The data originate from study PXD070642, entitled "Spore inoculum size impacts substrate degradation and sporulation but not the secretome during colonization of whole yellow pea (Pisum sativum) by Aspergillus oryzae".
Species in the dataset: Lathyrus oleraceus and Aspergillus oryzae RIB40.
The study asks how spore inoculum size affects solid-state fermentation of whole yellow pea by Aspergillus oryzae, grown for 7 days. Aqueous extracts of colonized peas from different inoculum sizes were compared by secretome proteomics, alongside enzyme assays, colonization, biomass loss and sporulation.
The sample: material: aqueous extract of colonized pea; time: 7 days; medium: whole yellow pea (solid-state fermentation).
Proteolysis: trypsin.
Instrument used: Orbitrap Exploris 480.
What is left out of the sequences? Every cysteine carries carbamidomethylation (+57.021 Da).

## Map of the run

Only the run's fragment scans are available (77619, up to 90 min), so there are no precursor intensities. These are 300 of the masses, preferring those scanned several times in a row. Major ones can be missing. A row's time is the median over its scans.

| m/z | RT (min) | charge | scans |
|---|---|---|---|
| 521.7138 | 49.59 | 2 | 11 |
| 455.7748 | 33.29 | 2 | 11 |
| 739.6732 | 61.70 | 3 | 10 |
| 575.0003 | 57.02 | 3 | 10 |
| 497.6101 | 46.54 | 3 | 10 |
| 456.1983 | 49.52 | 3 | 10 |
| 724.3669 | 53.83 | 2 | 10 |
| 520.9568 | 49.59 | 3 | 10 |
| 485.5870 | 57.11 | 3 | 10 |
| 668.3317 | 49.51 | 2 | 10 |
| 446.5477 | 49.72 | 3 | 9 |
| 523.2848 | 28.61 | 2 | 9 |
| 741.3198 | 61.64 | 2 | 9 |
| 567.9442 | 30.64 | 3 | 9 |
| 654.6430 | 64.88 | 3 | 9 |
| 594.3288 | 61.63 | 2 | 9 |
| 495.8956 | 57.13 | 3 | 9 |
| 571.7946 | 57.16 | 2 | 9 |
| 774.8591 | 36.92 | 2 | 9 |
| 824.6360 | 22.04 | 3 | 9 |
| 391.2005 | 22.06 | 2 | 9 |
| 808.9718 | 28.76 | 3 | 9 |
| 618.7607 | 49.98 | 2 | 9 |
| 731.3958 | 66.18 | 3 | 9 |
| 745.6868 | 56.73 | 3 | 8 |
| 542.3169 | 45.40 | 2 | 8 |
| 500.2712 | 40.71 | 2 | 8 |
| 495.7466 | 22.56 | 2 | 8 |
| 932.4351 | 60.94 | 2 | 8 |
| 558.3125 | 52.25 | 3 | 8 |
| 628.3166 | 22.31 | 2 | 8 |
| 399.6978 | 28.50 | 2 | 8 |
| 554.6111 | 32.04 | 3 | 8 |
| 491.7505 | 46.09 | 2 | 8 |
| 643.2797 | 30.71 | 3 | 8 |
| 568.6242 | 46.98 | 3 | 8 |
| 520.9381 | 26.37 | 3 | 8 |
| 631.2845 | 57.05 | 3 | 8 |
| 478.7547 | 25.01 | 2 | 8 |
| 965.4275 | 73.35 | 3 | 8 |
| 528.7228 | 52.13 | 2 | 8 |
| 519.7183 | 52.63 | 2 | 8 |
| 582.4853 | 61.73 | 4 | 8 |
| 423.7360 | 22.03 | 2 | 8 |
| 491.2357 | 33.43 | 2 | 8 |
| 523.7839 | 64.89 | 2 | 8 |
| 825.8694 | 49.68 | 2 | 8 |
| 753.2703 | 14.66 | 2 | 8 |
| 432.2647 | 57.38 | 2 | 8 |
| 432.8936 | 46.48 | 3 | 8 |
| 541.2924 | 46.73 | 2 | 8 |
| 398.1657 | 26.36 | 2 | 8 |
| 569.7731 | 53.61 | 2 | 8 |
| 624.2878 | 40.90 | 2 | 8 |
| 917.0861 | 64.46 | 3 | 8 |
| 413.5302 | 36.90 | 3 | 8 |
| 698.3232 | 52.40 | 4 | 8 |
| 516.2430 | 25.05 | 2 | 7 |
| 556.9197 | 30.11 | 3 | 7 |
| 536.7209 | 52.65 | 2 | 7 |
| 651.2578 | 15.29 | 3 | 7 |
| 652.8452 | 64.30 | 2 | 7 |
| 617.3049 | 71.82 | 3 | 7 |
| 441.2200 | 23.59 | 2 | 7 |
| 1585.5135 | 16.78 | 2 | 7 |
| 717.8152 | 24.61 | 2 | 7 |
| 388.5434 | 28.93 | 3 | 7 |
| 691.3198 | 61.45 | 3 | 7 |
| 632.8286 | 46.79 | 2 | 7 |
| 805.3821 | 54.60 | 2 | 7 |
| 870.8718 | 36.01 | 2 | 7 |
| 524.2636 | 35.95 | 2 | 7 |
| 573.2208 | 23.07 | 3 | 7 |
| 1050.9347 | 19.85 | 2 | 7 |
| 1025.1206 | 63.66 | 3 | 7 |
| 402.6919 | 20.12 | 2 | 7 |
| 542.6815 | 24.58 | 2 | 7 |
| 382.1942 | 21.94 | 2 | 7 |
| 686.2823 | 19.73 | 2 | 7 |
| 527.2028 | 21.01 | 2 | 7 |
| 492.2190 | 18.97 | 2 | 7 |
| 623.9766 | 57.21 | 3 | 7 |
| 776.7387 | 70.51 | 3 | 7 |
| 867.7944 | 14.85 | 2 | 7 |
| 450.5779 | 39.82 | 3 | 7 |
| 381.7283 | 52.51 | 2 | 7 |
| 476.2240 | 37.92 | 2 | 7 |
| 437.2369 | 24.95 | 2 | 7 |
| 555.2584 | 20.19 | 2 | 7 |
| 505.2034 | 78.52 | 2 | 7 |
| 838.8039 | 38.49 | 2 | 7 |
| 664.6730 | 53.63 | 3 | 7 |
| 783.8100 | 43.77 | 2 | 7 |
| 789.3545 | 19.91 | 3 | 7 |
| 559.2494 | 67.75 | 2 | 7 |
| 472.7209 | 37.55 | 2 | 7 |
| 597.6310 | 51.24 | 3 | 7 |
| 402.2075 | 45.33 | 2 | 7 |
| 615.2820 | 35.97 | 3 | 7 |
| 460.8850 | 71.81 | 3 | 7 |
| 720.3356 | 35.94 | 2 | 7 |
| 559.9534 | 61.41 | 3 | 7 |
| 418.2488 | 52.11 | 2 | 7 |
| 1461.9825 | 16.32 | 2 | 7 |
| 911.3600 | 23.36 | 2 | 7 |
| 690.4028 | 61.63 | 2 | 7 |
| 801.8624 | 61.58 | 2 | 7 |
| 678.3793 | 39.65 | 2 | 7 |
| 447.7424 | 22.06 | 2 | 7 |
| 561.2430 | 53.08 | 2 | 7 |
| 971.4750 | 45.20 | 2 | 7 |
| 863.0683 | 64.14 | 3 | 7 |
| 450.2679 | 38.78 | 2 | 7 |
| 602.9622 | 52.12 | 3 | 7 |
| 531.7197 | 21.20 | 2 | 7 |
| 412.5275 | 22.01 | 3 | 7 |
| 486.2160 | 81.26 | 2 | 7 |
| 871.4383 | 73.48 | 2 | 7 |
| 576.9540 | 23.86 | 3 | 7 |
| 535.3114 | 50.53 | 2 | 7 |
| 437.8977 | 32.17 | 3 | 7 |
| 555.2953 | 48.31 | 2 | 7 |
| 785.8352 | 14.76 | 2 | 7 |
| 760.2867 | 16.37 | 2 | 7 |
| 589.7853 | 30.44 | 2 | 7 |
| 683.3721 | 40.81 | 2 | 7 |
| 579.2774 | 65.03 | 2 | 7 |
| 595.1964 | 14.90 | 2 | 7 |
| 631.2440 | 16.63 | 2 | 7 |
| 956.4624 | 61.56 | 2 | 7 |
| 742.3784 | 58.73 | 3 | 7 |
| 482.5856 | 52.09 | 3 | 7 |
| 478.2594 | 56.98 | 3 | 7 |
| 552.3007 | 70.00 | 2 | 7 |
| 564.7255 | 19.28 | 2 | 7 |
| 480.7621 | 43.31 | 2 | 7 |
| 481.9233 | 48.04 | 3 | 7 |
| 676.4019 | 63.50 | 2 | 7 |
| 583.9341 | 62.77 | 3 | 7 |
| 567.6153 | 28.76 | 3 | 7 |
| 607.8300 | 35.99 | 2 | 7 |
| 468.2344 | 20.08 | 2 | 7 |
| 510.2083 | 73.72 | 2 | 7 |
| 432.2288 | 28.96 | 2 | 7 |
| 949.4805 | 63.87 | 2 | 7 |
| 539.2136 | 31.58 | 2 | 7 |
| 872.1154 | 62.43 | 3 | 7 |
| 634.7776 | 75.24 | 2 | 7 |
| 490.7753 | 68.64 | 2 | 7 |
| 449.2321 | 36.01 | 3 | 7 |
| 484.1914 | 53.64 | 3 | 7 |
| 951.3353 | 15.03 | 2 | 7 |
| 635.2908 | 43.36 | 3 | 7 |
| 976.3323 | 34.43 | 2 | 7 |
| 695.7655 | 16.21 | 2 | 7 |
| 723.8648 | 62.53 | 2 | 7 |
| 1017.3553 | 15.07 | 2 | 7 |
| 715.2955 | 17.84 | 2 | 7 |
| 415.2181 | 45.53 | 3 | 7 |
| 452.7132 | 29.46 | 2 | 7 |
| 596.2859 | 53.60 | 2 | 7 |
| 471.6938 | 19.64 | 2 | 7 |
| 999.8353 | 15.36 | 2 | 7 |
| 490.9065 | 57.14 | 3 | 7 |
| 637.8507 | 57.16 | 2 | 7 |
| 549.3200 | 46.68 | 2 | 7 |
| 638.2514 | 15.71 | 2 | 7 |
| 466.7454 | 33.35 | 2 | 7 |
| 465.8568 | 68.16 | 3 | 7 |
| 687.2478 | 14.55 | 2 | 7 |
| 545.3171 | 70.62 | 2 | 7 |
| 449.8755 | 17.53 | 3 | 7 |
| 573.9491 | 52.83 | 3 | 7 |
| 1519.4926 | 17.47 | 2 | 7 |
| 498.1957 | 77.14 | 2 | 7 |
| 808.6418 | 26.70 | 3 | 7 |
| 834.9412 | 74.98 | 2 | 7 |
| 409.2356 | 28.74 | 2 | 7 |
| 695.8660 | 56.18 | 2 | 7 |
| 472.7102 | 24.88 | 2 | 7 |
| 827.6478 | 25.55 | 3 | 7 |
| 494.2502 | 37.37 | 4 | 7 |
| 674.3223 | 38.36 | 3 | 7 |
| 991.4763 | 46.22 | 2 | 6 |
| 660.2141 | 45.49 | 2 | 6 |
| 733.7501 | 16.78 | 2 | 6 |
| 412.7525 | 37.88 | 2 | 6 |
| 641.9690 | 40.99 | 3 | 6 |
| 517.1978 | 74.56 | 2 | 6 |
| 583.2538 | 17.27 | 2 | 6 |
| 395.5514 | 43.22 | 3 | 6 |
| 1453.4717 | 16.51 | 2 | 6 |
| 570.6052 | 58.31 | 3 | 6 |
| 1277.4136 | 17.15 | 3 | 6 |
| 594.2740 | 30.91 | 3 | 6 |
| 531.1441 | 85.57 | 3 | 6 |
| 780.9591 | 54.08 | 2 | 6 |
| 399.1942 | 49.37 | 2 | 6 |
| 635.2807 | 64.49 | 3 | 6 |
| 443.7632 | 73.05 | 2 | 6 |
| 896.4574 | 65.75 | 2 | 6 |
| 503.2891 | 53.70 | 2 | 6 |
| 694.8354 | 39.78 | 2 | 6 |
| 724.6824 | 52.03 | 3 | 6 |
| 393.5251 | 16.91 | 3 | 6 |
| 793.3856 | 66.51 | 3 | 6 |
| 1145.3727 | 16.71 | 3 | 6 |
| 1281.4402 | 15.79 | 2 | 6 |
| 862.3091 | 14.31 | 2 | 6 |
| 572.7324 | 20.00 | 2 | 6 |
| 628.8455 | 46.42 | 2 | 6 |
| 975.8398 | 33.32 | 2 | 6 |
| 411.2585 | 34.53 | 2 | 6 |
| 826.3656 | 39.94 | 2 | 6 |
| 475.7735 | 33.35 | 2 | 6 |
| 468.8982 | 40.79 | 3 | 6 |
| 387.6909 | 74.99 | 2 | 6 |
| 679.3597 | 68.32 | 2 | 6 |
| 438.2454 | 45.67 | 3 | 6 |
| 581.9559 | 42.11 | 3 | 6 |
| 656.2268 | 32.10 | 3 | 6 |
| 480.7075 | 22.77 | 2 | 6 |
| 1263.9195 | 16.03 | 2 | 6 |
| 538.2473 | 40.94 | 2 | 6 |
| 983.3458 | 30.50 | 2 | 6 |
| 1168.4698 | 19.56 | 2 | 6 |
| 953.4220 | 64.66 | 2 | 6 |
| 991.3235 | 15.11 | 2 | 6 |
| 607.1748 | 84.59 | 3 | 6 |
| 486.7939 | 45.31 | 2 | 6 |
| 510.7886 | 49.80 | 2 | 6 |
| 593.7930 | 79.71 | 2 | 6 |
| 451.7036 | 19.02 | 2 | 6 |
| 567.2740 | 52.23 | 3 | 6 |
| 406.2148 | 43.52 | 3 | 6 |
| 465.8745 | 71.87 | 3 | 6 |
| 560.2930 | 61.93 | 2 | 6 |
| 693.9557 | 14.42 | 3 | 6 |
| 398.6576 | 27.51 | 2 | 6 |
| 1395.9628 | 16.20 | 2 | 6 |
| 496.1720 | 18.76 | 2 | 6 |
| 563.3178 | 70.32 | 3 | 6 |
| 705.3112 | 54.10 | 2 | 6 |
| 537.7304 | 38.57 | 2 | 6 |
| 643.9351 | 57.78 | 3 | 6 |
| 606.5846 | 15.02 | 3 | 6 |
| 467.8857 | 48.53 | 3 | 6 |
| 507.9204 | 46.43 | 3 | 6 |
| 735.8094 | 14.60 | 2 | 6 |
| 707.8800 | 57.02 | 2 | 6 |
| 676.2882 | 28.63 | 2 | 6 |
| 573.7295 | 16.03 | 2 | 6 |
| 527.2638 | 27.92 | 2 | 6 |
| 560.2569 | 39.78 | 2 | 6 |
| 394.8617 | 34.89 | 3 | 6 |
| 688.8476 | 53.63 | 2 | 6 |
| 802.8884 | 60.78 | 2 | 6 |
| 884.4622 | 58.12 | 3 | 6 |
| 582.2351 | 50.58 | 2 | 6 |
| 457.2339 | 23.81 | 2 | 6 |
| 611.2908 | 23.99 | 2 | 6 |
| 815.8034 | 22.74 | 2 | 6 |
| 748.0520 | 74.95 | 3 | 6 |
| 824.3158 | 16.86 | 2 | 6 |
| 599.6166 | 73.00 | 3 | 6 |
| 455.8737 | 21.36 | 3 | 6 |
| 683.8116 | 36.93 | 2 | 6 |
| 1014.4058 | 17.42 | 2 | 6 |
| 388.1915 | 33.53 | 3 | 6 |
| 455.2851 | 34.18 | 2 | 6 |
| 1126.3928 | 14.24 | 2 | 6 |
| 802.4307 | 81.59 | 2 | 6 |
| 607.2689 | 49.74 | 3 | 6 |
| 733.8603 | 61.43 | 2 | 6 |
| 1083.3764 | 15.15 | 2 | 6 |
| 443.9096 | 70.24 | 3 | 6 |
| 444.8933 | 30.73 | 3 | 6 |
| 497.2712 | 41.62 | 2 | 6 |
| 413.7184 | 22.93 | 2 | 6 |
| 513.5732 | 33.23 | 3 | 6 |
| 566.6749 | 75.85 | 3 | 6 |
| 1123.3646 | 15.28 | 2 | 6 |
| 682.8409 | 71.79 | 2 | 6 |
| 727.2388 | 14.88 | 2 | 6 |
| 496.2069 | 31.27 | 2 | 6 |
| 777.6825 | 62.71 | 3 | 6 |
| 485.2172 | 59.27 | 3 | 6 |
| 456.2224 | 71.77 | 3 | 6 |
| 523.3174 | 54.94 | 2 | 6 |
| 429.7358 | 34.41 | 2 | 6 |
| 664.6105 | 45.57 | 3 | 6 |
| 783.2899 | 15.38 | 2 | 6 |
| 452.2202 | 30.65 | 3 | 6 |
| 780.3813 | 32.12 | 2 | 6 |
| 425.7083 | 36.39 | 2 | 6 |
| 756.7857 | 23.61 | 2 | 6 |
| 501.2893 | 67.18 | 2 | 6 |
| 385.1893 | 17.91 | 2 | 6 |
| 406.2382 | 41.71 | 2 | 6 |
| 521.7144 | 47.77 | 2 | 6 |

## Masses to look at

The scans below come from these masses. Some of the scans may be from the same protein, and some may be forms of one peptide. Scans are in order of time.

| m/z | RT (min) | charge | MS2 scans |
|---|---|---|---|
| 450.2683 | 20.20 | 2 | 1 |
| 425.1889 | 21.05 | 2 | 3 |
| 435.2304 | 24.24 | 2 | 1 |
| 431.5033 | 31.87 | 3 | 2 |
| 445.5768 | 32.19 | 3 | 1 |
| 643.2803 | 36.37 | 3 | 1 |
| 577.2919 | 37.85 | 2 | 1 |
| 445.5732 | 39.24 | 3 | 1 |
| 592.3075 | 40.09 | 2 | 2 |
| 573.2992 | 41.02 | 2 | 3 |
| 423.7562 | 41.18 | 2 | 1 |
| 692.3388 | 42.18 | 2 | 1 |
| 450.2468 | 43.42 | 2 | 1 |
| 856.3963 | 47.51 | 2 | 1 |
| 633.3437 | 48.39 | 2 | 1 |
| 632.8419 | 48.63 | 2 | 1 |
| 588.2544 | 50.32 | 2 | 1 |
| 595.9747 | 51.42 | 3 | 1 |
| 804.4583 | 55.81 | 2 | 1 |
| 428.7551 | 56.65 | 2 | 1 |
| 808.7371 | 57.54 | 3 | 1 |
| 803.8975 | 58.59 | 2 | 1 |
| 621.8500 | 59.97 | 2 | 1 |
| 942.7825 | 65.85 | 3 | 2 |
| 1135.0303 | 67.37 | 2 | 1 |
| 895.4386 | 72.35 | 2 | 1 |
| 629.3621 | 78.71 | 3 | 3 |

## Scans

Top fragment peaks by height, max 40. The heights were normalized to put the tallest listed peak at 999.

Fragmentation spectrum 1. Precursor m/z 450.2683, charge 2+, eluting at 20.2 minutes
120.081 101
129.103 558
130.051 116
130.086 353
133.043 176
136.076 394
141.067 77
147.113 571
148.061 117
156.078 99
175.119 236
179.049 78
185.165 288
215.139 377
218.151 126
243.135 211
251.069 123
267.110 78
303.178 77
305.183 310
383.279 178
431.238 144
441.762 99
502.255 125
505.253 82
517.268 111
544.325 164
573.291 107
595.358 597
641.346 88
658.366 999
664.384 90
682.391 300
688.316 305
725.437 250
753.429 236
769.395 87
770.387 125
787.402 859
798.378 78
Matches: {"RIIPDSAK": "95%"}
Ion assignments:
120.081 101 none
129.103 558 y1-H2O
130.051 116 none
130.086 353 y1-NH3
133.043 176 none
136.076 394 none
141.067 77 none
147.113 571 y1
148.061 117 none
156.078 99 none
175.119 236 none
179.049 78 none
185.165 288 none
215.139 377 none
218.151 126 y2
243.135 211 none
251.069 123 none
267.110 78 none
303.178 77 none
305.183 310 y3
383.279 178 b3
431.238 144 none
441.762 99 prec-NH3 2+
502.255 125 none
505.253 82 none
517.268 111 y5
544.325 164 none
573.291 107 none
595.358 597 b5
641.346 88 none
658.366 999 none
664.384 90 b6-H2O
682.391 300 b6
688.316 305 none
725.437 250 a7
753.429 236 b7
769.395 87 none
770.387 125 none
787.402 859 none
798.378 78 none

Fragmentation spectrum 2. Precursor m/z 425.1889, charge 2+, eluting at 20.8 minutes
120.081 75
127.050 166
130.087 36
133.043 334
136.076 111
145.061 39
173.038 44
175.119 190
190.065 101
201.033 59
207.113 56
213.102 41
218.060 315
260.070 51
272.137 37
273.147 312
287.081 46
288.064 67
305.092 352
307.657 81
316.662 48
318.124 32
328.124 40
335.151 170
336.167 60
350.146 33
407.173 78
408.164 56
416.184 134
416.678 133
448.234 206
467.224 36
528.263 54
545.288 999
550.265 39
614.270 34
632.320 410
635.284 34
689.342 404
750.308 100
Matches: {"CGSPLCR": "99%"}
Ion assignments:
120.081 75 none
127.050 166 internal GS-H2O
130.087 36 none
133.043 334 a1
136.076 111 none
145.061 39 internal GS
173.038 44 none
175.119 190 y1
190.065 101 a2
201.033 59 none
207.113 56 none
213.102 41 none
218.060 315 b2
260.070 51 none
272.137 37 none
273.147 312 y4 2+
287.081 46 b3-H2O
288.064 67 none
305.092 352 b3
307.657 81 y5-H2O 2+
316.662 48 y5 2+
318.124 32 y2-NH3
328.124 40 none
335.151 170 y2
336.167 60 y6-H2O 2+
350.146 33 none
407.173 78 none
408.164 56 none
416.184 134 prec-H2O 2+
416.678 133 prec-NH3 2+
448.234 206 y3
467.224 36 none
528.263 54 y4-NH3
545.288 999 y4
550.265 39 none
614.270 34 none
632.320 410 y5
635.284 34 none
689.342 404 y6
750.308 100 none

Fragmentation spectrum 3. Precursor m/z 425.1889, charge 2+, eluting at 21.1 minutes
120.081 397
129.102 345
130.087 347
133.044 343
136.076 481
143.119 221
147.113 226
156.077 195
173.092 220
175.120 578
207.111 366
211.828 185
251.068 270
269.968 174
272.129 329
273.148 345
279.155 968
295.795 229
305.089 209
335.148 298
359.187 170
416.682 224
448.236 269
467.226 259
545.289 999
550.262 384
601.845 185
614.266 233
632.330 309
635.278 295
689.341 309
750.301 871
Same precursor as scan 2 and at about the same time. Shared peaks include scan 2's b3, y1, y2, y3, y4, y4 2+, y5 and y6.
Matches: {"CGSPLCR": "99%"}
Ion assignments:
120.081 397 none
129.102 345 none
130.087 347 none
133.044 343 a1
136.076 481 none
143.119 221 none
147.113 226 none
156.077 195 none
173.092 220 none
175.120 578 y1
207.111 366 none
211.828 185 none
251.068 270 none
269.968 174 none
272.129 329 none
273.148 345 y4 2+
279.155 968 none
295.795 229 none
305.089 209 b3
335.148 298 y2
359.187 170 none
416.682 224 prec-NH3 2+
448.236 269 y3
467.226 259 none
545.289 999 y4
550.262 384 none
601.845 185 none
614.266 233 none
632.330 309 y5
635.278 295 none
689.341 309 y6
750.301 871 none

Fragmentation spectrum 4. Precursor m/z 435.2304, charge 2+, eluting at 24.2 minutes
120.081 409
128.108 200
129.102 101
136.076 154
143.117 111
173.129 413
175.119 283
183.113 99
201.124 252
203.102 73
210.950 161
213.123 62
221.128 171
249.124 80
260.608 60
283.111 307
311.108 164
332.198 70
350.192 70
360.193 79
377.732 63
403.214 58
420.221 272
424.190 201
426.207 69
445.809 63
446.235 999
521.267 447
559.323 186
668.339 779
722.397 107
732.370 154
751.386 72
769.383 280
Matches: {"VTFTGSTR picked at isotope +1": "99%"}
Ion assignments:
120.081 409 imm F
128.108 200 none
129.102 101 none
136.076 154 none
143.117 111 none
173.129 413 a2
175.119 283 y1
183.113 99 b2-H2O
201.124 252 b2
203.102 73 none
210.950 161 none
213.123 62 none
221.128 171 internal TF-CO
249.124 80 internal TF
260.608 60 none
283.111 307 none
311.108 164 none
332.198 70 none
350.192 70 none
360.193 79 none
377.732 63 none
403.214 58 none
420.221 272 y4
424.190 201 none
426.207 69 none
445.809 63 none
446.235 999 none
521.267 447 y5
559.323 186 none
668.339 779 y6
722.397 107 none
732.370 154 none
751.386 72 y7-H2O
769.383 280 y7

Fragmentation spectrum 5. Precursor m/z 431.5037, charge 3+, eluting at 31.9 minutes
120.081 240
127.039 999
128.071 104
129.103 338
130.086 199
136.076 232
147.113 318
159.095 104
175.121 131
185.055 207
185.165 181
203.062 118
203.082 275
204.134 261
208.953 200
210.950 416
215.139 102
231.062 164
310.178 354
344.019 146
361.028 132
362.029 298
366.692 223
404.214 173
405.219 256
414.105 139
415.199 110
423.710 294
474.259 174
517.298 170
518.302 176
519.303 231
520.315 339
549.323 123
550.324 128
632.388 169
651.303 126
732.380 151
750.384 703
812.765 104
Matches: unidentified

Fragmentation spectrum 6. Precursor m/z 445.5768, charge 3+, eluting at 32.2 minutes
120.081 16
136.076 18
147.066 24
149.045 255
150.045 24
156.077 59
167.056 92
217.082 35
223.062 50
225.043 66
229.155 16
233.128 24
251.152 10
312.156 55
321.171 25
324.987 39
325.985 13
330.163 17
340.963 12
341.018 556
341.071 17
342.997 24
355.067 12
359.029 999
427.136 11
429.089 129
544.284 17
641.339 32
Matches: {"IHGSISVPSAPNR": "55%", "something else": "45%"}
Ion assignments:
120.081 16 none
136.076 18 none
147.066 24 none
149.045 255 none
150.045 24 none
156.077 59 none
167.056 92 none
217.082 35 none
223.062 50 none
225.043 66 none
229.155 16 none
233.128 24 none
251.152 10 b2
312.156 55 none
321.171 25 y6 2+
324.987 39 none
325.985 13 none
330.163 17 none
340.963 12 none
341.018 556 none
341.071 17 none
342.997 24 none
355.067 12 none
359.029 999 none
427.136 11 none
429.089 129 none
544.284 17 y5
641.339 32 y6

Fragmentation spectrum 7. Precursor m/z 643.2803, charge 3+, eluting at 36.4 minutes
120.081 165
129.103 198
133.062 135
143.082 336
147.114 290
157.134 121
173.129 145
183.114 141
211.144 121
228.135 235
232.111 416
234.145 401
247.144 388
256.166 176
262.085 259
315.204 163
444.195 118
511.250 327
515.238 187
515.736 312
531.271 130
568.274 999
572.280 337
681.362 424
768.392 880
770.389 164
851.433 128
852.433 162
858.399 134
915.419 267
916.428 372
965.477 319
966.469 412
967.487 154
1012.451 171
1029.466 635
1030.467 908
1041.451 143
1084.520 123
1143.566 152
Matches: unassigned

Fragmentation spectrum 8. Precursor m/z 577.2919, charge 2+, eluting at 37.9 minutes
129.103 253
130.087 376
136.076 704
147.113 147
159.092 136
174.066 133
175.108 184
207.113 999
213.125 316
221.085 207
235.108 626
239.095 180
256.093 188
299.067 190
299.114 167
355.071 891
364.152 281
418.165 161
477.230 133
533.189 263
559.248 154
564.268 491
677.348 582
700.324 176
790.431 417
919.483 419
Matches: {"AYEILSDSQK": "99%"}
Ion assignments:
129.103 253 y1-H2O
130.087 376 y1-NH3
136.076 704 imm Y
147.113 147 y1
159.092 136 none
174.066 133 none
175.108 184 none
207.113 999 a2
213.125 316 none
221.085 207 none
235.108 626 b2
239.095 180 none
256.093 188 none
299.067 190 none
299.114 167 none
355.071 891 none
364.152 281 b3
418.165 161 none
477.230 133 b4
533.189 263 none
559.248 154 none
564.268 491 y5
677.348 582 b6
700.324 176 none
790.431 417 y7
919.483 419 y8

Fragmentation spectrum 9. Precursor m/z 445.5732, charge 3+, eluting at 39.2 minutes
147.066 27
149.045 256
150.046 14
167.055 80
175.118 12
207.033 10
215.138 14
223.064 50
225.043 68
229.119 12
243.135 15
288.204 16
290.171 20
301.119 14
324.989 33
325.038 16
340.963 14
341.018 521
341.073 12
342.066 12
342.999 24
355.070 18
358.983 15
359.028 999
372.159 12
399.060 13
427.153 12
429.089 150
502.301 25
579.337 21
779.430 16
Matches: {"EEVVVEAPLGHR": "30%", "something else": "70%"}
Ion assignments:
147.066 27 none
149.045 256 none
150.046 14 none
167.055 80 none
175.118 12 y1
207.033 10 none
215.138 14 none
223.064 50 none
225.043 68 none
229.119 12 none
243.135 15 none
288.204 16 none
290.171 20 y5 2+
301.119 14 none
324.989 33 none
325.038 16 none
340.963 14 none
341.018 521 none
341.073 12 none
342.066 12 none
342.999 24 none
355.070 18 none
358.983 15 none
359.028 999 none
372.159 12 none
399.060 13 none
427.153 12 none
429.089 150 none
502.301 25 none
579.337 21 y5
779.430 16 y7

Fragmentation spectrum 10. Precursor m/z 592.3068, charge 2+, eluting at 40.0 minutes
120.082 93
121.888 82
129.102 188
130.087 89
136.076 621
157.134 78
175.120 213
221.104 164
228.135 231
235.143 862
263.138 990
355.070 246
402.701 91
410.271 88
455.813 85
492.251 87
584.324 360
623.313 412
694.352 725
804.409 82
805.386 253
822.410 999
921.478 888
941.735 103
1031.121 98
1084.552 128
Matches: {"VYVQAGIYDR": "99%"}
Ion assignments:
120.082 93 none
121.888 82 none
129.102 188 none
130.087 89 none
136.076 621 imm Y
157.134 78 none
175.120 213 y1
221.104 164 none
228.135 231 internal VQ
235.143 862 a2
263.138 990 b2
355.070 246 none
402.701 91 y7-H2O 2+
410.271 88 none
455.813 85 none
492.251 87 none
584.324 360 none
623.313 412 y5
694.352 725 y6
804.409 82 none
805.386 253 y7-NH3
822.410 999 y7
921.478 888 y8
941.735 103 none
1031.121 98 none
1084.552 128 y9

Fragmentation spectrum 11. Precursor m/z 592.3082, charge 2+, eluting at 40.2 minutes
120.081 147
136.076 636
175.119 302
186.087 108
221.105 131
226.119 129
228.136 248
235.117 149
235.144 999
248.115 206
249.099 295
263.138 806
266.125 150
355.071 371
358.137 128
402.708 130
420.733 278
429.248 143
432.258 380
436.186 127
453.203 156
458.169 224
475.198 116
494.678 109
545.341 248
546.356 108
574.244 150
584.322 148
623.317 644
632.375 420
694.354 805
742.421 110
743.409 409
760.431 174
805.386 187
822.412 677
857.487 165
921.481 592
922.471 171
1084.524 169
The same precursor as scan 10 and at about the same time. Shared peaks include that scan's b2, y1, y5, y6, y7 and y8.
Matches: {"VYVQAGIYDR": "99%"}
Ion assignments:
120.081 147 none
136.076 636 imm Y
175.119 302 y1
186.087 108 none
221.105 131 none
226.119 129 none
228.136 248 internal VQ
235.117 149 none
235.144 999 a2
248.115 206 none
249.099 295 none
263.138 806 b2
266.125 150 none
355.071 371 none
358.137 128 none
402.708 130 y7-H2O 2+
420.733 278 none
429.248 143 none
432.258 380 none
436.186 127 y3-NH3
453.203 156 none
458.169 224 none
475.198 116 none
494.678 109 none
545.341 248 none
546.356 108 none
574.244 150 none
584.322 148 none
623.317 644 y5
632.375 420 none
694.354 805 y6
742.421 110 none
743.409 409 none
760.431 174 none
805.386 187 y7-NH3
822.412 677 y7
857.487 165 none
921.481 592 y8
922.471 171 none
1084.524 169 none

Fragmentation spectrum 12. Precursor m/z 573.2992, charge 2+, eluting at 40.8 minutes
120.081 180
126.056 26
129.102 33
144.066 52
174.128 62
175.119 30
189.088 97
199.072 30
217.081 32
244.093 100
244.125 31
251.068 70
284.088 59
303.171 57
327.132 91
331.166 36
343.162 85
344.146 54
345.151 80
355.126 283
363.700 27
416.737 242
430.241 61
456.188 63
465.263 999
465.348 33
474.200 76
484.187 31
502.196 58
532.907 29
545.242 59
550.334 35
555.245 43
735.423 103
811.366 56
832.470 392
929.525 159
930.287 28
Matches: {"DTPPGQYLVR": "99%"}
Ion assignments:
120.081 180 none
126.056 26 none
129.102 33 none
144.066 52 none
174.128 62 none
175.119 30 y1
189.088 97 a2
199.072 30 b2-H2O
217.081 32 b2
244.093 100 none
244.125 31 none
251.068 70 none
284.088 59 none
303.171 57 none
327.132 91 none
331.166 36 none
343.162 85 none
344.146 54 none
345.151 80 none
355.126 283 none
363.700 27 none
416.737 242 y7 2+
430.241 61 none
456.188 63 none
465.263 999 y8 2+
465.348 33 none
474.200 76 none
484.187 31 none
502.196 58 none
532.907 29 none
545.242 59 none
550.334 35 y4
555.245 43 none
735.423 103 y6
811.366 56 none
832.470 392 y7
929.525 159 y8
930.287 28 none

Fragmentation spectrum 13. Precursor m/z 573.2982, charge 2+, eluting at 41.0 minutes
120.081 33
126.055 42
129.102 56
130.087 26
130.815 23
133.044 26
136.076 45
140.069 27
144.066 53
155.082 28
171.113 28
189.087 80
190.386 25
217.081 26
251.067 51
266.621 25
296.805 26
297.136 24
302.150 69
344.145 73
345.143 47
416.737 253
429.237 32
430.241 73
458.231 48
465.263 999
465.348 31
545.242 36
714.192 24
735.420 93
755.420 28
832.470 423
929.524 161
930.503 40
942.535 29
Same precursor as scan 12 and at about the same time. The peaks in common include scan 12's b2, y6, y7, y7 2+, y8 and y8 2+.
Matches: {"DTPPGQYLVR": "85%", "something else": "15%"}
Ion assignments:
120.081 33 none
126.055 42 none
129.102 56 none
130.087 26 none
130.815 23 none
133.044 26 none
136.076 45 imm Y
140.069 27 none
144.066 53 none
155.082 28 internal PG
171.113 28 none
189.087 80 a2
190.386 25 none
217.081 26 b2
251.067 51 none
266.621 25 none
296.805 26 none
297.136 24 none
302.150 69 none
344.145 73 none
345.143 47 none
416.737 253 y7 2+
429.237 32 none
430.241 73 none
458.231 48 none
465.263 999 y8 2+
465.348 31 none
545.242 36 none
714.192 24 none
735.420 93 y6
755.420 28 none
832.470 423 y7
929.524 161 y8
930.503 40 none
942.535 29 none

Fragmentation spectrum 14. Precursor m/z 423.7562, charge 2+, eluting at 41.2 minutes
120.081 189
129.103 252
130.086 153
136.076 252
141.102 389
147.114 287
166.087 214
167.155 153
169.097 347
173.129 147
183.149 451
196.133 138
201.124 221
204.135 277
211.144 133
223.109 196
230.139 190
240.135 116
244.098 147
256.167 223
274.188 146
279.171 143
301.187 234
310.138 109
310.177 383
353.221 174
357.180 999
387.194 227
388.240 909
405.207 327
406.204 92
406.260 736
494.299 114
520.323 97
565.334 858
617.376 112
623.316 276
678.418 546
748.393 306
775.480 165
Matches: {"APIAALYK": "99%"}
Ion assignments:
120.081 189 none
129.103 252 y1-H2O
130.086 153 y1-NH3
136.076 252 imm Y
141.102 389 a2
147.114 287 y1
166.087 214 none
167.155 153 none
169.097 347 b2
173.129 147 none
183.149 451 internal PI-CO
196.133 138 none
201.124 221 none
204.135 277 none
211.144 133 internal PI
223.109 196 none
230.139 190 none
240.135 116 none
244.098 147 none
256.167 223 internal IAA
274.188 146 none
279.171 143 none
301.187 234 none
310.138 109 none
310.177 383 y2
353.221 174 b4
357.180 999 none
387.194 227 none
388.240 909 y7 2+
405.207 327 none
406.204 92 none
406.260 736 none
494.299 114 y4
520.323 97 none
565.334 858 y5
617.376 112 none
623.316 276 none
678.418 546 y6
748.393 306 none
775.480 165 y7

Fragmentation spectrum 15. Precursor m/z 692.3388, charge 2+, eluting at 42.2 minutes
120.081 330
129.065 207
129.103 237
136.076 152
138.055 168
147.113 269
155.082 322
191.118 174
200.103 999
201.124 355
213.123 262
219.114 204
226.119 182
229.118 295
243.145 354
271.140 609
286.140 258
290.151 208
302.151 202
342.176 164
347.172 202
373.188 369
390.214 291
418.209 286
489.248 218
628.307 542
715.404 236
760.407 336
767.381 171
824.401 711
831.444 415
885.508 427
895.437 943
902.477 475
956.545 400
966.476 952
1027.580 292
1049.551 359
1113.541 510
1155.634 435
Matches: {"AGAAFAAGCTM[+15.9949]IVK": "99%"}
Ion assignments:
120.081 330 imm F
129.065 207 b2
129.103 237 y1-H2O
136.076 152 none
138.055 168 none
147.113 269 y1
155.082 322 none
191.118 174 internal AF-CO
200.103 999 b3
201.124 355 none
213.123 262 none
219.114 204 internal AF
226.119 182 none
229.118 295 none
243.145 354 a4
271.140 609 b4
286.140 258 none
290.151 208 internal AAF
302.151 202 none
342.176 164 none
347.172 202 internal GAAF
373.188 369 none
390.214 291 a5
418.209 286 b5
489.248 218 b6
628.307 542 y12 2+
715.404 236 none
760.407 336 y7-CH4SO
767.381 171 y6
824.401 711 y7
831.444 415 y8-CH4SO
885.508 427 none
895.437 943 y8
902.477 475 y9-CH4SO
956.545 400 none
966.476 952 y9
1027.580 292 none
1049.551 359 y10-CH4SO
1113.541 510 y10
1155.634 435 none

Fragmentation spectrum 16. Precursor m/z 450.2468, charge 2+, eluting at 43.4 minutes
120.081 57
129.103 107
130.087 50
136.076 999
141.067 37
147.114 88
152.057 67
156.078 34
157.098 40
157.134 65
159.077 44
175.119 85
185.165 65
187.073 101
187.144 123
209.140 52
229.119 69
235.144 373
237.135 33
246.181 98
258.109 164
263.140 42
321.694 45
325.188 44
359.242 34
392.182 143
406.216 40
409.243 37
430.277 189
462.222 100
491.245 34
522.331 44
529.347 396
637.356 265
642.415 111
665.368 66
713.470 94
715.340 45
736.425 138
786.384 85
Matches: {"YVDLYVK": "99%"}
Ion assignments:
120.081 57 none
129.103 107 y1-H2O
130.087 50 y1-NH3
136.076 999 imm Y
141.067 37 none
147.114 88 y1
152.057 67 none
156.078 34 none
157.098 40 none
157.134 65 none
159.077 44 none
175.119 85 none
185.165 65 none
187.073 101 none
187.144 123 none
209.140 52 none
229.119 69 internal DL
235.144 373 a2
237.135 33 none
246.181 98 y2
258.109 164 none
263.140 42 b2
321.694 45 none
325.188 44 none
359.242 34 none
392.182 143 internal DLY
406.216 40 none
409.243 37 y3
430.277 189 none
462.222 100 none
491.245 34 b4
522.331 44 y4
529.347 396 none
637.356 265 y5
642.415 111 none
665.368 66 none
713.470 94 none
715.340 45 none
736.425 138 y6
786.384 85 none
Another precursor seems to contribute: ADAIVAAIR, charge 2, m/z 450.27; its peaks: y1 175.119, b2 187.073, b3 258.109, y3 359.242, y4 430.277, y5 529.347, y7 713.470

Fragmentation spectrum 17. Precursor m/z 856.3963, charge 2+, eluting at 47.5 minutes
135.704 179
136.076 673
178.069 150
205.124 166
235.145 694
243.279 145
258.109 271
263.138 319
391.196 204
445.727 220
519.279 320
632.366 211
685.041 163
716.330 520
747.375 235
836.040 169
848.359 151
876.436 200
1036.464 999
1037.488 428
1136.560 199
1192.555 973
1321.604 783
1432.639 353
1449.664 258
Matches: {"VYQEGVCEDISDGLK": "99%"}
Ion assignments:
135.704 179 none
136.076 673 imm Y
178.069 150 none
205.124 166 none
235.145 694 a2
243.279 145 none
258.109 271 internal QE
263.138 319 b2
391.196 204 b3
445.727 220 none
519.279 320 y5
632.366 211 y6
685.041 163 none
716.330 520 y13-H2O 2+
747.375 235 y7
836.040 169 none
848.359 151 none
876.436 200 y8
1036.464 999 y9
1037.488 428 none
1136.560 199 none
1192.555 973 y11
1321.604 783 y12
1432.639 353 y13-NH3
1449.664 258 y13

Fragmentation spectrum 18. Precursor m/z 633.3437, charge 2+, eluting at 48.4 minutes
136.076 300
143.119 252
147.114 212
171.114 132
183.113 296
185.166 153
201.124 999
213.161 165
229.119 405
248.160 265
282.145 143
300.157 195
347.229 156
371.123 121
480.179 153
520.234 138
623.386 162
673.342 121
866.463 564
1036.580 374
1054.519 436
Matches: {"EVAVNEYLVTK picked at isotope +1": "99%"}
Ion assignments:
136.076 300 imm Y
143.119 252 internal VA-CO
147.114 212 y1
171.114 132 internal VA
183.113 296 none
185.166 153 internal LV-CO
201.124 999 a2
213.161 165 internal LV
229.119 405 b2
248.160 265 y2
282.145 143 b3-H2O
300.157 195 b3
347.229 156 y3
371.123 121 none
480.179 153 none
520.234 138 none
623.386 162 y5
673.342 121 none
866.463 564 y7
1036.580 374 y9
1054.519 436 none

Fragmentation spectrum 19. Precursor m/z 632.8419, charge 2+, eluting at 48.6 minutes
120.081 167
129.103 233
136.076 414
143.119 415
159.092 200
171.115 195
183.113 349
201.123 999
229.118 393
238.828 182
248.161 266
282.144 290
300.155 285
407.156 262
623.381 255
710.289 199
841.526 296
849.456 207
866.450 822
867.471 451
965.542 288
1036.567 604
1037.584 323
Matches: {"EVAVNEYLVTK": "99%"}
Ion assignments:
120.081 167 none
129.103 233 y1-H2O
136.076 414 imm Y
143.119 415 none
159.092 200 none
171.115 195 none
183.113 349 none
201.123 999 a2
229.118 393 b2
238.828 182 none
248.161 266 y2
282.144 290 b3-H2O
300.155 285 b3
407.156 262 internal NEY
623.381 255 y5
710.289 199 none
841.526 296 none
849.456 207 none
866.450 822 y7
867.471 451 none
965.542 288 y8
1036.567 604 y9
1037.584 323 none

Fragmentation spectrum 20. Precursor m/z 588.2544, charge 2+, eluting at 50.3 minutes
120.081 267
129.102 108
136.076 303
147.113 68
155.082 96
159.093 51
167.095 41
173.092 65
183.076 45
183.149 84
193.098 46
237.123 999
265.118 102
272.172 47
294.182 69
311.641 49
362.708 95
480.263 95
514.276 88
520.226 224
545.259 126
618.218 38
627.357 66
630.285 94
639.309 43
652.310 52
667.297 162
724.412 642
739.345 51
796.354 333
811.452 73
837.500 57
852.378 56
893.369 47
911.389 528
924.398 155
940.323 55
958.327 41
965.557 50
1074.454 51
Matches: {"TYDGSGDWFK": "99%"}
Ion assignments:
120.081 267 imm F
129.102 108 y1-H2O
136.076 303 imm Y
147.113 68 y1
155.082 96 none
159.093 51 imm W
167.095 41 none
173.092 65 none
183.076 45 none
183.149 84 none
193.098 46 none
237.123 999 a2
265.118 102 b2
272.172 47 none
294.182 69 y2
311.641 49 none
362.708 95 none
480.263 95 y3
514.276 88 none
520.226 224 none
545.259 126 none
618.218 38 none
627.357 66 none
630.285 94 none
639.309 43 none
652.310 52 y5
667.297 162 none
724.412 642 none
739.345 51 y6
796.354 333 y7
811.452 73 none
837.500 57 none
852.378 56 none
893.369 47 none
911.389 528 y8
924.398 155 none
940.323 55 none
958.327 41 none
965.557 50 none
1074.454 51 y9

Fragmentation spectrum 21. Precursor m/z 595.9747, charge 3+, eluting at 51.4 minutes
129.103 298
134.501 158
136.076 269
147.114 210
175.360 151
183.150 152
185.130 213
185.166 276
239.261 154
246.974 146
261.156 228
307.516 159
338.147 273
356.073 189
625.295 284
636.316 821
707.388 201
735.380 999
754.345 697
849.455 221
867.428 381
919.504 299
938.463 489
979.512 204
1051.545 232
Matches: {"AHEIQGVLALENSYNK": "99%"}
Ion assignments:
129.103 298 y1-H2O
134.501 158 none
136.076 269 imm Y
147.114 210 y1
175.360 151 none
183.150 152 none
185.130 213 internal LA
185.166 276 none
239.261 154 none
246.974 146 none
261.156 228 y2
307.516 159 none
338.147 273 b3
356.073 189 none
625.295 284 y5
636.316 821 b6
707.388 201 a7
735.380 999 b7
754.345 697 y6
849.455 221 none
867.428 381 y7
919.504 299 b9
938.463 489 y8
979.512 204 none
1051.545 232 y9

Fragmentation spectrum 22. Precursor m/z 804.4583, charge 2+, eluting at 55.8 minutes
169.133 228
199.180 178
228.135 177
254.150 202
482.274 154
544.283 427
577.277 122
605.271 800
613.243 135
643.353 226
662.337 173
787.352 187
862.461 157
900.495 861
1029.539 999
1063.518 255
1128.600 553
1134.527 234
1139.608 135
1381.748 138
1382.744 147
Matches: {"LLGPVVEGTVVPNGTR": "90%"}
Ion assignments:
169.133 228 none
199.180 178 a2
228.135 177 none
254.150 202 internal GPV
482.274 154 none
544.283 427 y5
577.277 122 none
605.271 800 none
613.243 135 none
643.353 226 y6
662.337 173 none
787.352 187 none
862.461 157 none
900.495 861 y9
1029.539 999 y10
1063.518 255 none
1128.600 553 y11
1134.527 234 none
1139.608 135 none
1381.748 138 y14
1382.744 147 y14 M+1

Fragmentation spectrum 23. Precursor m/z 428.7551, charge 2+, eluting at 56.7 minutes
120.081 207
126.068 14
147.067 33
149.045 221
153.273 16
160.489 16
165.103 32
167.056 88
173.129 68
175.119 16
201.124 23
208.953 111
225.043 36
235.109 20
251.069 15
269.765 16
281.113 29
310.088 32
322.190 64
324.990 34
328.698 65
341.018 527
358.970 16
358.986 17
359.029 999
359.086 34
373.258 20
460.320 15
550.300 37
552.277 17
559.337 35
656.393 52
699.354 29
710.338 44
Matches: {"SIPWVVR": "45%", "something else": "55%"}
Ion assignments:
120.081 207 none
126.068 14 none
147.067 33 none
149.045 221 none
153.273 16 none
160.489 16 none
165.103 32 none
167.056 88 none
173.129 68 a2
175.119 16 y1
201.124 23 b2
208.953 111 none
225.043 36 none
235.109 20 none
251.069 15 none
269.765 16 none
281.113 29 none
310.088 32 none
322.190 64 none
324.990 34 none
328.698 65 y5 2+
341.018 527 none
358.970 16 none
358.986 17 none
359.029 999 none
359.086 34 none
373.258 20 y3
460.320 15 none
550.300 37 none
552.277 17 none
559.337 35 y4
656.393 52 y5
699.354 29 none
710.338 44 none

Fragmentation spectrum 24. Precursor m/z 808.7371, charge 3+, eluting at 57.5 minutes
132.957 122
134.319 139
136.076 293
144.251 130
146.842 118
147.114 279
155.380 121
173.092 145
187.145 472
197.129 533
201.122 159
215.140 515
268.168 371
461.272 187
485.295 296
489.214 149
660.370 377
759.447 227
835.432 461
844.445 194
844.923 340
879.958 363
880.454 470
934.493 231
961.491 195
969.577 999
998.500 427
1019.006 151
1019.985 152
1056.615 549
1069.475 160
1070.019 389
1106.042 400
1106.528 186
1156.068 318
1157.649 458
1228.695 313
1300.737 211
Matches: {"LTATDYADGSEAATSPLVEDLRK picked at isotope +1": "99%"}
Ion assignments:
132.957 122 none
134.319 139 none
136.076 293 imm Y
144.251 130 none
146.842 118 none
147.114 279 y1
155.380 121 none
173.092 145 internal TA
187.145 472 a2
197.129 533 b2-H2O
201.122 159 none
215.140 515 b2
268.168 371 b3-H2O
461.272 187 none
485.295 296 y8 2+
489.214 149 none
660.370 377 y5
759.447 227 y6
835.432 461 y16-H2O 2+
844.445 194 y16 2+
844.923 340 none
879.958 363 y17 2+
880.454 470 y17 2+ M+1
934.493 231 none
961.491 195 y18 2+
969.577 999 y8
998.500 427 none
1019.006 151 y19 2+
1019.985 152 none
1056.615 549 y9
1069.475 160 none
1070.019 389 none
1106.042 400 none
1106.528 186 none
1156.068 318 none
1157.649 458 y10
1228.695 313 y11
1300.737 211 none

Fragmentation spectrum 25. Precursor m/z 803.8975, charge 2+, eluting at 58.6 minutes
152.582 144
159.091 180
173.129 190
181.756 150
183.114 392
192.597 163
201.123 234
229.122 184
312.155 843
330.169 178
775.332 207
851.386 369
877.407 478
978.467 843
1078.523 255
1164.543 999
Matches: {"VTEIWTGEDLGCVK": "90%"}
Ion assignments:
152.582 144 none
159.091 180 imm W
173.129 190 a2
181.756 150 none
183.114 392 b2-H2O
192.597 163 none
201.123 234 b2
229.122 184 internal DL
312.155 843 b3-H2O
330.169 178 b3
775.332 207 none
851.386 369 none
877.407 478 y8
978.467 843 y9
1078.523 255 none
1164.543 999 y10

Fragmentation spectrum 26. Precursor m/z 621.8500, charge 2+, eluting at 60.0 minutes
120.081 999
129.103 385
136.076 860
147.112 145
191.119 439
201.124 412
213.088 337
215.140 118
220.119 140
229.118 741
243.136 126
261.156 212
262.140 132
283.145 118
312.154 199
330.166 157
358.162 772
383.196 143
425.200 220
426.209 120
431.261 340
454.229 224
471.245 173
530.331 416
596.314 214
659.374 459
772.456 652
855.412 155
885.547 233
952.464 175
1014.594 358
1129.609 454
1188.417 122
Matches: {"IDELLEVGLNK": "99%"}
Ion assignments:
120.081 999 none
129.103 385 y1-H2O
136.076 860 none
147.112 145 y1
191.119 439 none
201.124 412 a2
213.088 337 none
215.140 118 internal EL-CO
220.119 140 none
229.118 741 b2
243.136 126 internal EL
261.156 212 y2
262.140 132 none
283.145 118 none
312.154 199 none
330.166 157 a3
358.162 772 b3
383.196 143 none
425.200 220 none
426.209 120 none
431.261 340 y4
454.229 224 none
471.245 173 b4
530.331 416 y5
596.314 214 none
659.374 459 y6
772.456 652 y7
855.412 155 none
885.547 233 y8
952.464 175 none
1014.594 358 none
1129.609 454 y10
1188.417 122 none

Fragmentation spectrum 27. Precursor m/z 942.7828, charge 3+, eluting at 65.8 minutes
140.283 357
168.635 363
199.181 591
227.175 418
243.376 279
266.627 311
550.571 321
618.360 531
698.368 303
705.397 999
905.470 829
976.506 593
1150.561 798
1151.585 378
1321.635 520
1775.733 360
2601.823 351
Matches: {"LLENLDAGM[+15.9949]IGM[+15.9949]NTGNSSAAESPFGGIK": "90%"}
Ion assignments:
140.283 357 none
168.635 363 none
199.181 591 a2
227.175 418 b2
243.376 279 none
266.627 311 none
550.571 321 none
618.360 531 y6
698.368 303 b6
705.397 999 y7
905.470 829 y9
976.506 593 y10
1150.561 798 y12
1151.585 378 none
1321.635 520 y14
1775.733 360 none
2601.823 351 none

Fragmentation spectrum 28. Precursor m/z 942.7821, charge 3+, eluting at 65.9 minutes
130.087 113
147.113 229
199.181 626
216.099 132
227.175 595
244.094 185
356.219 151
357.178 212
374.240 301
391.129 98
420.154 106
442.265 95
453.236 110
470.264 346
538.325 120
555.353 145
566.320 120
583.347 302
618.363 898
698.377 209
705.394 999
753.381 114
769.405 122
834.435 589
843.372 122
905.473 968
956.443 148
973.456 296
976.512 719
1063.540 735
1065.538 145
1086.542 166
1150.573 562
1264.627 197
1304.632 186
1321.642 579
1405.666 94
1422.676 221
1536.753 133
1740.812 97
Same precursor as scan 27 and at about the same time. Recurring here: that scan's b2, b6, y6, y7, y9, y10, y12 and y14.
Matches: {"LLENLDAGM[+15.9949]IGM[+15.9949]NTGNSSAAESPFGGIK": "99%"}
Ion assignments:
130.087 113 y1-NH3
147.113 229 y1
199.181 626 a2
216.099 132 internal NT
227.175 595 b2
244.094 185 internal EN
356.219 151 b3
357.178 212 internal LEN
374.240 301 y4
391.129 98 internal DAGM[+15.9949]
420.154 106 internal GM[+15.9949]NT
442.265 95 a4
453.236 110 y9 2+
470.264 346 b4
538.325 120 none
555.353 145 a5
566.320 120 b5-NH3
583.347 302 b5
618.363 898 y6
698.377 209 b6
705.394 999 y7
753.381 114 none
769.405 122 b7
834.435 589 y8
843.372 122 none
905.473 968 y9
956.443 148 b9-NH3
973.456 296 b9
976.512 719 y10
1063.540 735 y11
1065.538 145 none
1086.542 166 b10
1150.573 562 y12
1264.627 197 y13
1304.632 186 y14-NH3
1321.642 579 y14
1405.666 94 y15-NH3
1422.676 221 y15
1536.753 133 y16
1740.812 97 y18

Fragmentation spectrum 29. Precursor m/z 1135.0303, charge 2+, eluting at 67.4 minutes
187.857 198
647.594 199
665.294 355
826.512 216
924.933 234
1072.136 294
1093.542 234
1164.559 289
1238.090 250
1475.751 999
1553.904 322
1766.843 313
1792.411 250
Matches: {"ENSNGYQPTLASEIVNNDFR picked at isotope +1": "85%", "something else": "15%"}
Ion assignments:
187.857 198 none
647.594 199 none
665.294 355 y5
826.512 216 none
924.933 234 none
1072.136 294 none
1093.542 234 y9
1164.559 289 y10
1238.090 250 none
1475.751 999 y13
1553.904 322 none
1766.843 313 y15
1792.411 250 none

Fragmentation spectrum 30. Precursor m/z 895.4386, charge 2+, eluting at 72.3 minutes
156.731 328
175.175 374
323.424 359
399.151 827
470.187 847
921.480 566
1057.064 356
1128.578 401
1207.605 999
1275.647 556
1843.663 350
Matches: {"[-17.0265]-QTADAISQAFVDGQSLR": "90%"}
Ion assignments:
156.731 328 none
175.175 374 none
323.424 359 none
399.151 827 b4
470.187 847 b5
921.480 566 y8
1057.064 356 none
1128.578 401 none
1207.605 999 y11
1275.647 556 none
1843.663 350 none

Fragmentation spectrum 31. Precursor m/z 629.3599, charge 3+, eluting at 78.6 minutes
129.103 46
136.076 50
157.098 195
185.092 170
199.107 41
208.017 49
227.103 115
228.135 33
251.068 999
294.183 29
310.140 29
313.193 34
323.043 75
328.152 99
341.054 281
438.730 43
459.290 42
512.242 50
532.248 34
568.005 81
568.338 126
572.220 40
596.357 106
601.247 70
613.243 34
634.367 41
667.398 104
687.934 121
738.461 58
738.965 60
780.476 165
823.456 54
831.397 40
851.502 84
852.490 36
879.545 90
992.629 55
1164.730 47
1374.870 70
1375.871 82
Matches: {"PSPETPLTALVLAHLAQK": "99%"}
Ion assignments:
129.103 46 y1-H2O
136.076 50 none
157.098 195 a2
185.092 170 b2
199.107 41 none
208.017 49 none
227.103 115 none
228.135 33 none
251.068 999 none
294.183 29 none
310.140 29 none
313.193 34 none
323.043 75 none
328.152 99 internal PET
341.054 281 none
438.730 43 none
459.290 42 y4
512.242 50 b5
532.248 34 none
568.005 81 y16 3+
568.338 126 y16 3+ M+1
572.220 40 none
596.357 106 y5
601.247 70 none
613.243 34 none
634.367 41 none
667.398 104 y6
687.934 121 y13 2+
738.461 58 y14 2+
738.965 60 y14 2+ M+1
780.476 165 y7
823.456 54 none
831.397 40 none
851.502 84 y16 2+
852.490 36 none
879.545 90 y8
992.629 55 y9
1164.730 47 y11
1374.870 70 y13
1375.871 82 y13 M+1

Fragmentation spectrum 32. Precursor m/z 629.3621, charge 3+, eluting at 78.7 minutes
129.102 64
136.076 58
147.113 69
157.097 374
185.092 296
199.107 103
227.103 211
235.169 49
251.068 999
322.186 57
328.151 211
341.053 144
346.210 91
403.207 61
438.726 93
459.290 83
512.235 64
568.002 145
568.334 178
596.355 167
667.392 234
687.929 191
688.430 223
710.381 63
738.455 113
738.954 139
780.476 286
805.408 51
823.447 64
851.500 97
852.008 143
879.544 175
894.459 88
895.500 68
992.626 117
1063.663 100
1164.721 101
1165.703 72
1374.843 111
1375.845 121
Same precursor as scan 31 and at about the same time. Recurring here: scan 31's y8, y9, y11, y13, y13 2+, y14 2+, y16 2+ and y16 3+.
Matches: {"PSPETPLTALVLAHLAQK": "99%"}
Ion assignments:
129.102 64 y1-H2O
136.076 58 none
147.113 69 y1
157.097 374 a2
185.092 296 b2
199.107 103 internal TP
227.103 211 internal PE
235.169 49 none
251.068 999 none
322.186 57 internal LAH
328.151 211 internal PET
341.053 144 none
346.210 91 y3
403.207 61 none
438.726 93 none
459.290 83 y4
512.235 64 b5
568.002 145 y16 3+
568.334 178 y16 3+ M+1
596.355 167 y5
667.392 234 y6
687.929 191 y13 2+
688.430 223 y13 2+ M+1
710.381 63 none
738.455 113 y14 2+
738.954 139 y14 2+ M+1
780.476 286 y7
805.408 51 b8-H2O
823.447 64 none
851.500 97 y16 2+
852.008 143 y16 2+ M+1
879.544 175 y8
894.459 88 b9
895.500 68 none
992.626 117 y9
1063.663 100 y10
1164.721 101 y11
1165.703 72 none
1374.843 111 y13
1375.845 121 y13 M+1

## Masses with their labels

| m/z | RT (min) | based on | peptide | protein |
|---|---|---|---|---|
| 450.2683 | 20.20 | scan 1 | RIIPDSAK | aglB |
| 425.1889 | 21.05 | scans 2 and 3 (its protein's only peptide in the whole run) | CGSPLCR | Albumin-1 C (A0A9D5GVA4) (rests on one peptide) |
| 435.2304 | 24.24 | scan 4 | VTFTGSTR picked at isotope +1 | DNA, SC020 (Q2U4T0) |
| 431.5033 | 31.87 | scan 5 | unlabelled | - |
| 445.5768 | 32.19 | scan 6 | IHGSISVPSAPNR (uncertain) | DNA, SC020 (Q2U4T0), if the peptide is right |
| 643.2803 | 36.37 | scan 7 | unlabelled | - |
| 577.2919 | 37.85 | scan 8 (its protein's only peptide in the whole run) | AYEILSDSQK | DNA, SC003 (Q2UKI0) (rests on one peptide) |
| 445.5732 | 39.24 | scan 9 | EEVVVEAPLGHR (only a guess) | DNA, SC111 (Q2U948), if the peptide is right |
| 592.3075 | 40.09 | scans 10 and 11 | VYVQAGIYDR | DNA, SC020 (Q2U4T0) |
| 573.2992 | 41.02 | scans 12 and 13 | DTPPGQYLVR | AA9 family lytic polysaccharide monooxygenase (Q2TYW2) |
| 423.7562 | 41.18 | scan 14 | APIAALYK | DNA, SC020 (Q2U4T0) |
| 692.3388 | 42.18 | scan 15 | AGAAFAAGCTM[+15.9949]IVK | DNA, SC020 (Q2U4T0) |
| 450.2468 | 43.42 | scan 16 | YVDLYVK | DNA, SC111 (Q2U948) |
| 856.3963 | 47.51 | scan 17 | VYQEGVCEDISDGLK | AA9 family lytic polysaccharide monooxygenase (Q2TYW2) |
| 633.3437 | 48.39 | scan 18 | EVAVNEYLVTK picked at isotope +1 | DNA, SC020 (Q2U4T0) |
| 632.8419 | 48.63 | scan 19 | EVAVNEYLVTK | DNA, SC020 (Q2U4T0) |
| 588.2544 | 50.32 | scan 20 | TYDGSGDWFK | AA9 family lytic polysaccharide monooxygenase (Q2TYW2) |
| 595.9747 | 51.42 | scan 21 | AHEIQGVLALENSYNK | DNA, SC111 (Q2U948) |
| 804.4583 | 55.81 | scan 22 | LLGPVVEGTVVPNGTR | DNA, SC111 (Q2U948) |
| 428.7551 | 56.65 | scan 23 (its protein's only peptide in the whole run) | SIPWVVR (only a guess) | DNA, SC102 (Q2UA45), if the peptide is right (rests on one peptide) |
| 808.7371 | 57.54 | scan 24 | LTATDYADGSEAATSPLVEDLRK picked at isotope +1 | DNA, SC111 (Q2U948) |
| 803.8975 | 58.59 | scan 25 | VTEIWTGEDLGCVK | aglB |
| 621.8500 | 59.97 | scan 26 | IDELLEVGLNK | DNA, SC111 (Q2U948) |
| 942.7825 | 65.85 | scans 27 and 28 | LLENLDAGM[+15.9949]IGM[+15.9949]NTGNSSAAESPFGGIK | DNA, SC020 (Q2U4T0) |
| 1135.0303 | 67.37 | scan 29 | ENSNGYQPTLASEIVNNDFR picked at isotope +1 | AA9 family lytic polysaccharide monooxygenase (Q2TYW2) |
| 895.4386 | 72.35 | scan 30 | [-17.0265]-QTADAISQAFVDGQSLR | DNA, SC111 (Q2U948) |
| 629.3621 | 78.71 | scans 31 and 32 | PSPETPLTALVLAHLAQK | DNA, SC020 (Q2U4T0) |

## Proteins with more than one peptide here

- Scans 1 and 25: 2 peptides of Probable alpha-galactosidase B (aglB, Q2UJ97). These scans cover residues 87-94 and 408-421 of its 442 residues.
- Scans 4, 10, 11, 14, 15, 18, 19, 27, 28, 31 and 32: 7 peptides of DNA, SC020 (AO090020000216, Q2U4T0). These scans cover residues 167-198, 232-239, 298-307, 393-400, 433-460 and 471-481 of its 491 residues. Scan 6 may belong here too.
- Scans 12, 13, 17, 20 and 29: 4 peptides of AA9 family lytic polysaccharide monooxygenase (AO090103000087, Q2TYW2). These scans cover residues 42-61, 113-137 and 156-165 of its 328 residues.
- Scans 16, 21, 22, 24, 26 and 30: 6 peptides of DNA, SC111 (AO090701000175, Q2U948). These scans cover residues 122-137, 217-232, 259-275, 428-450, 525-535 and 546-552 of its 559 residues. Scan 9 may belong here too.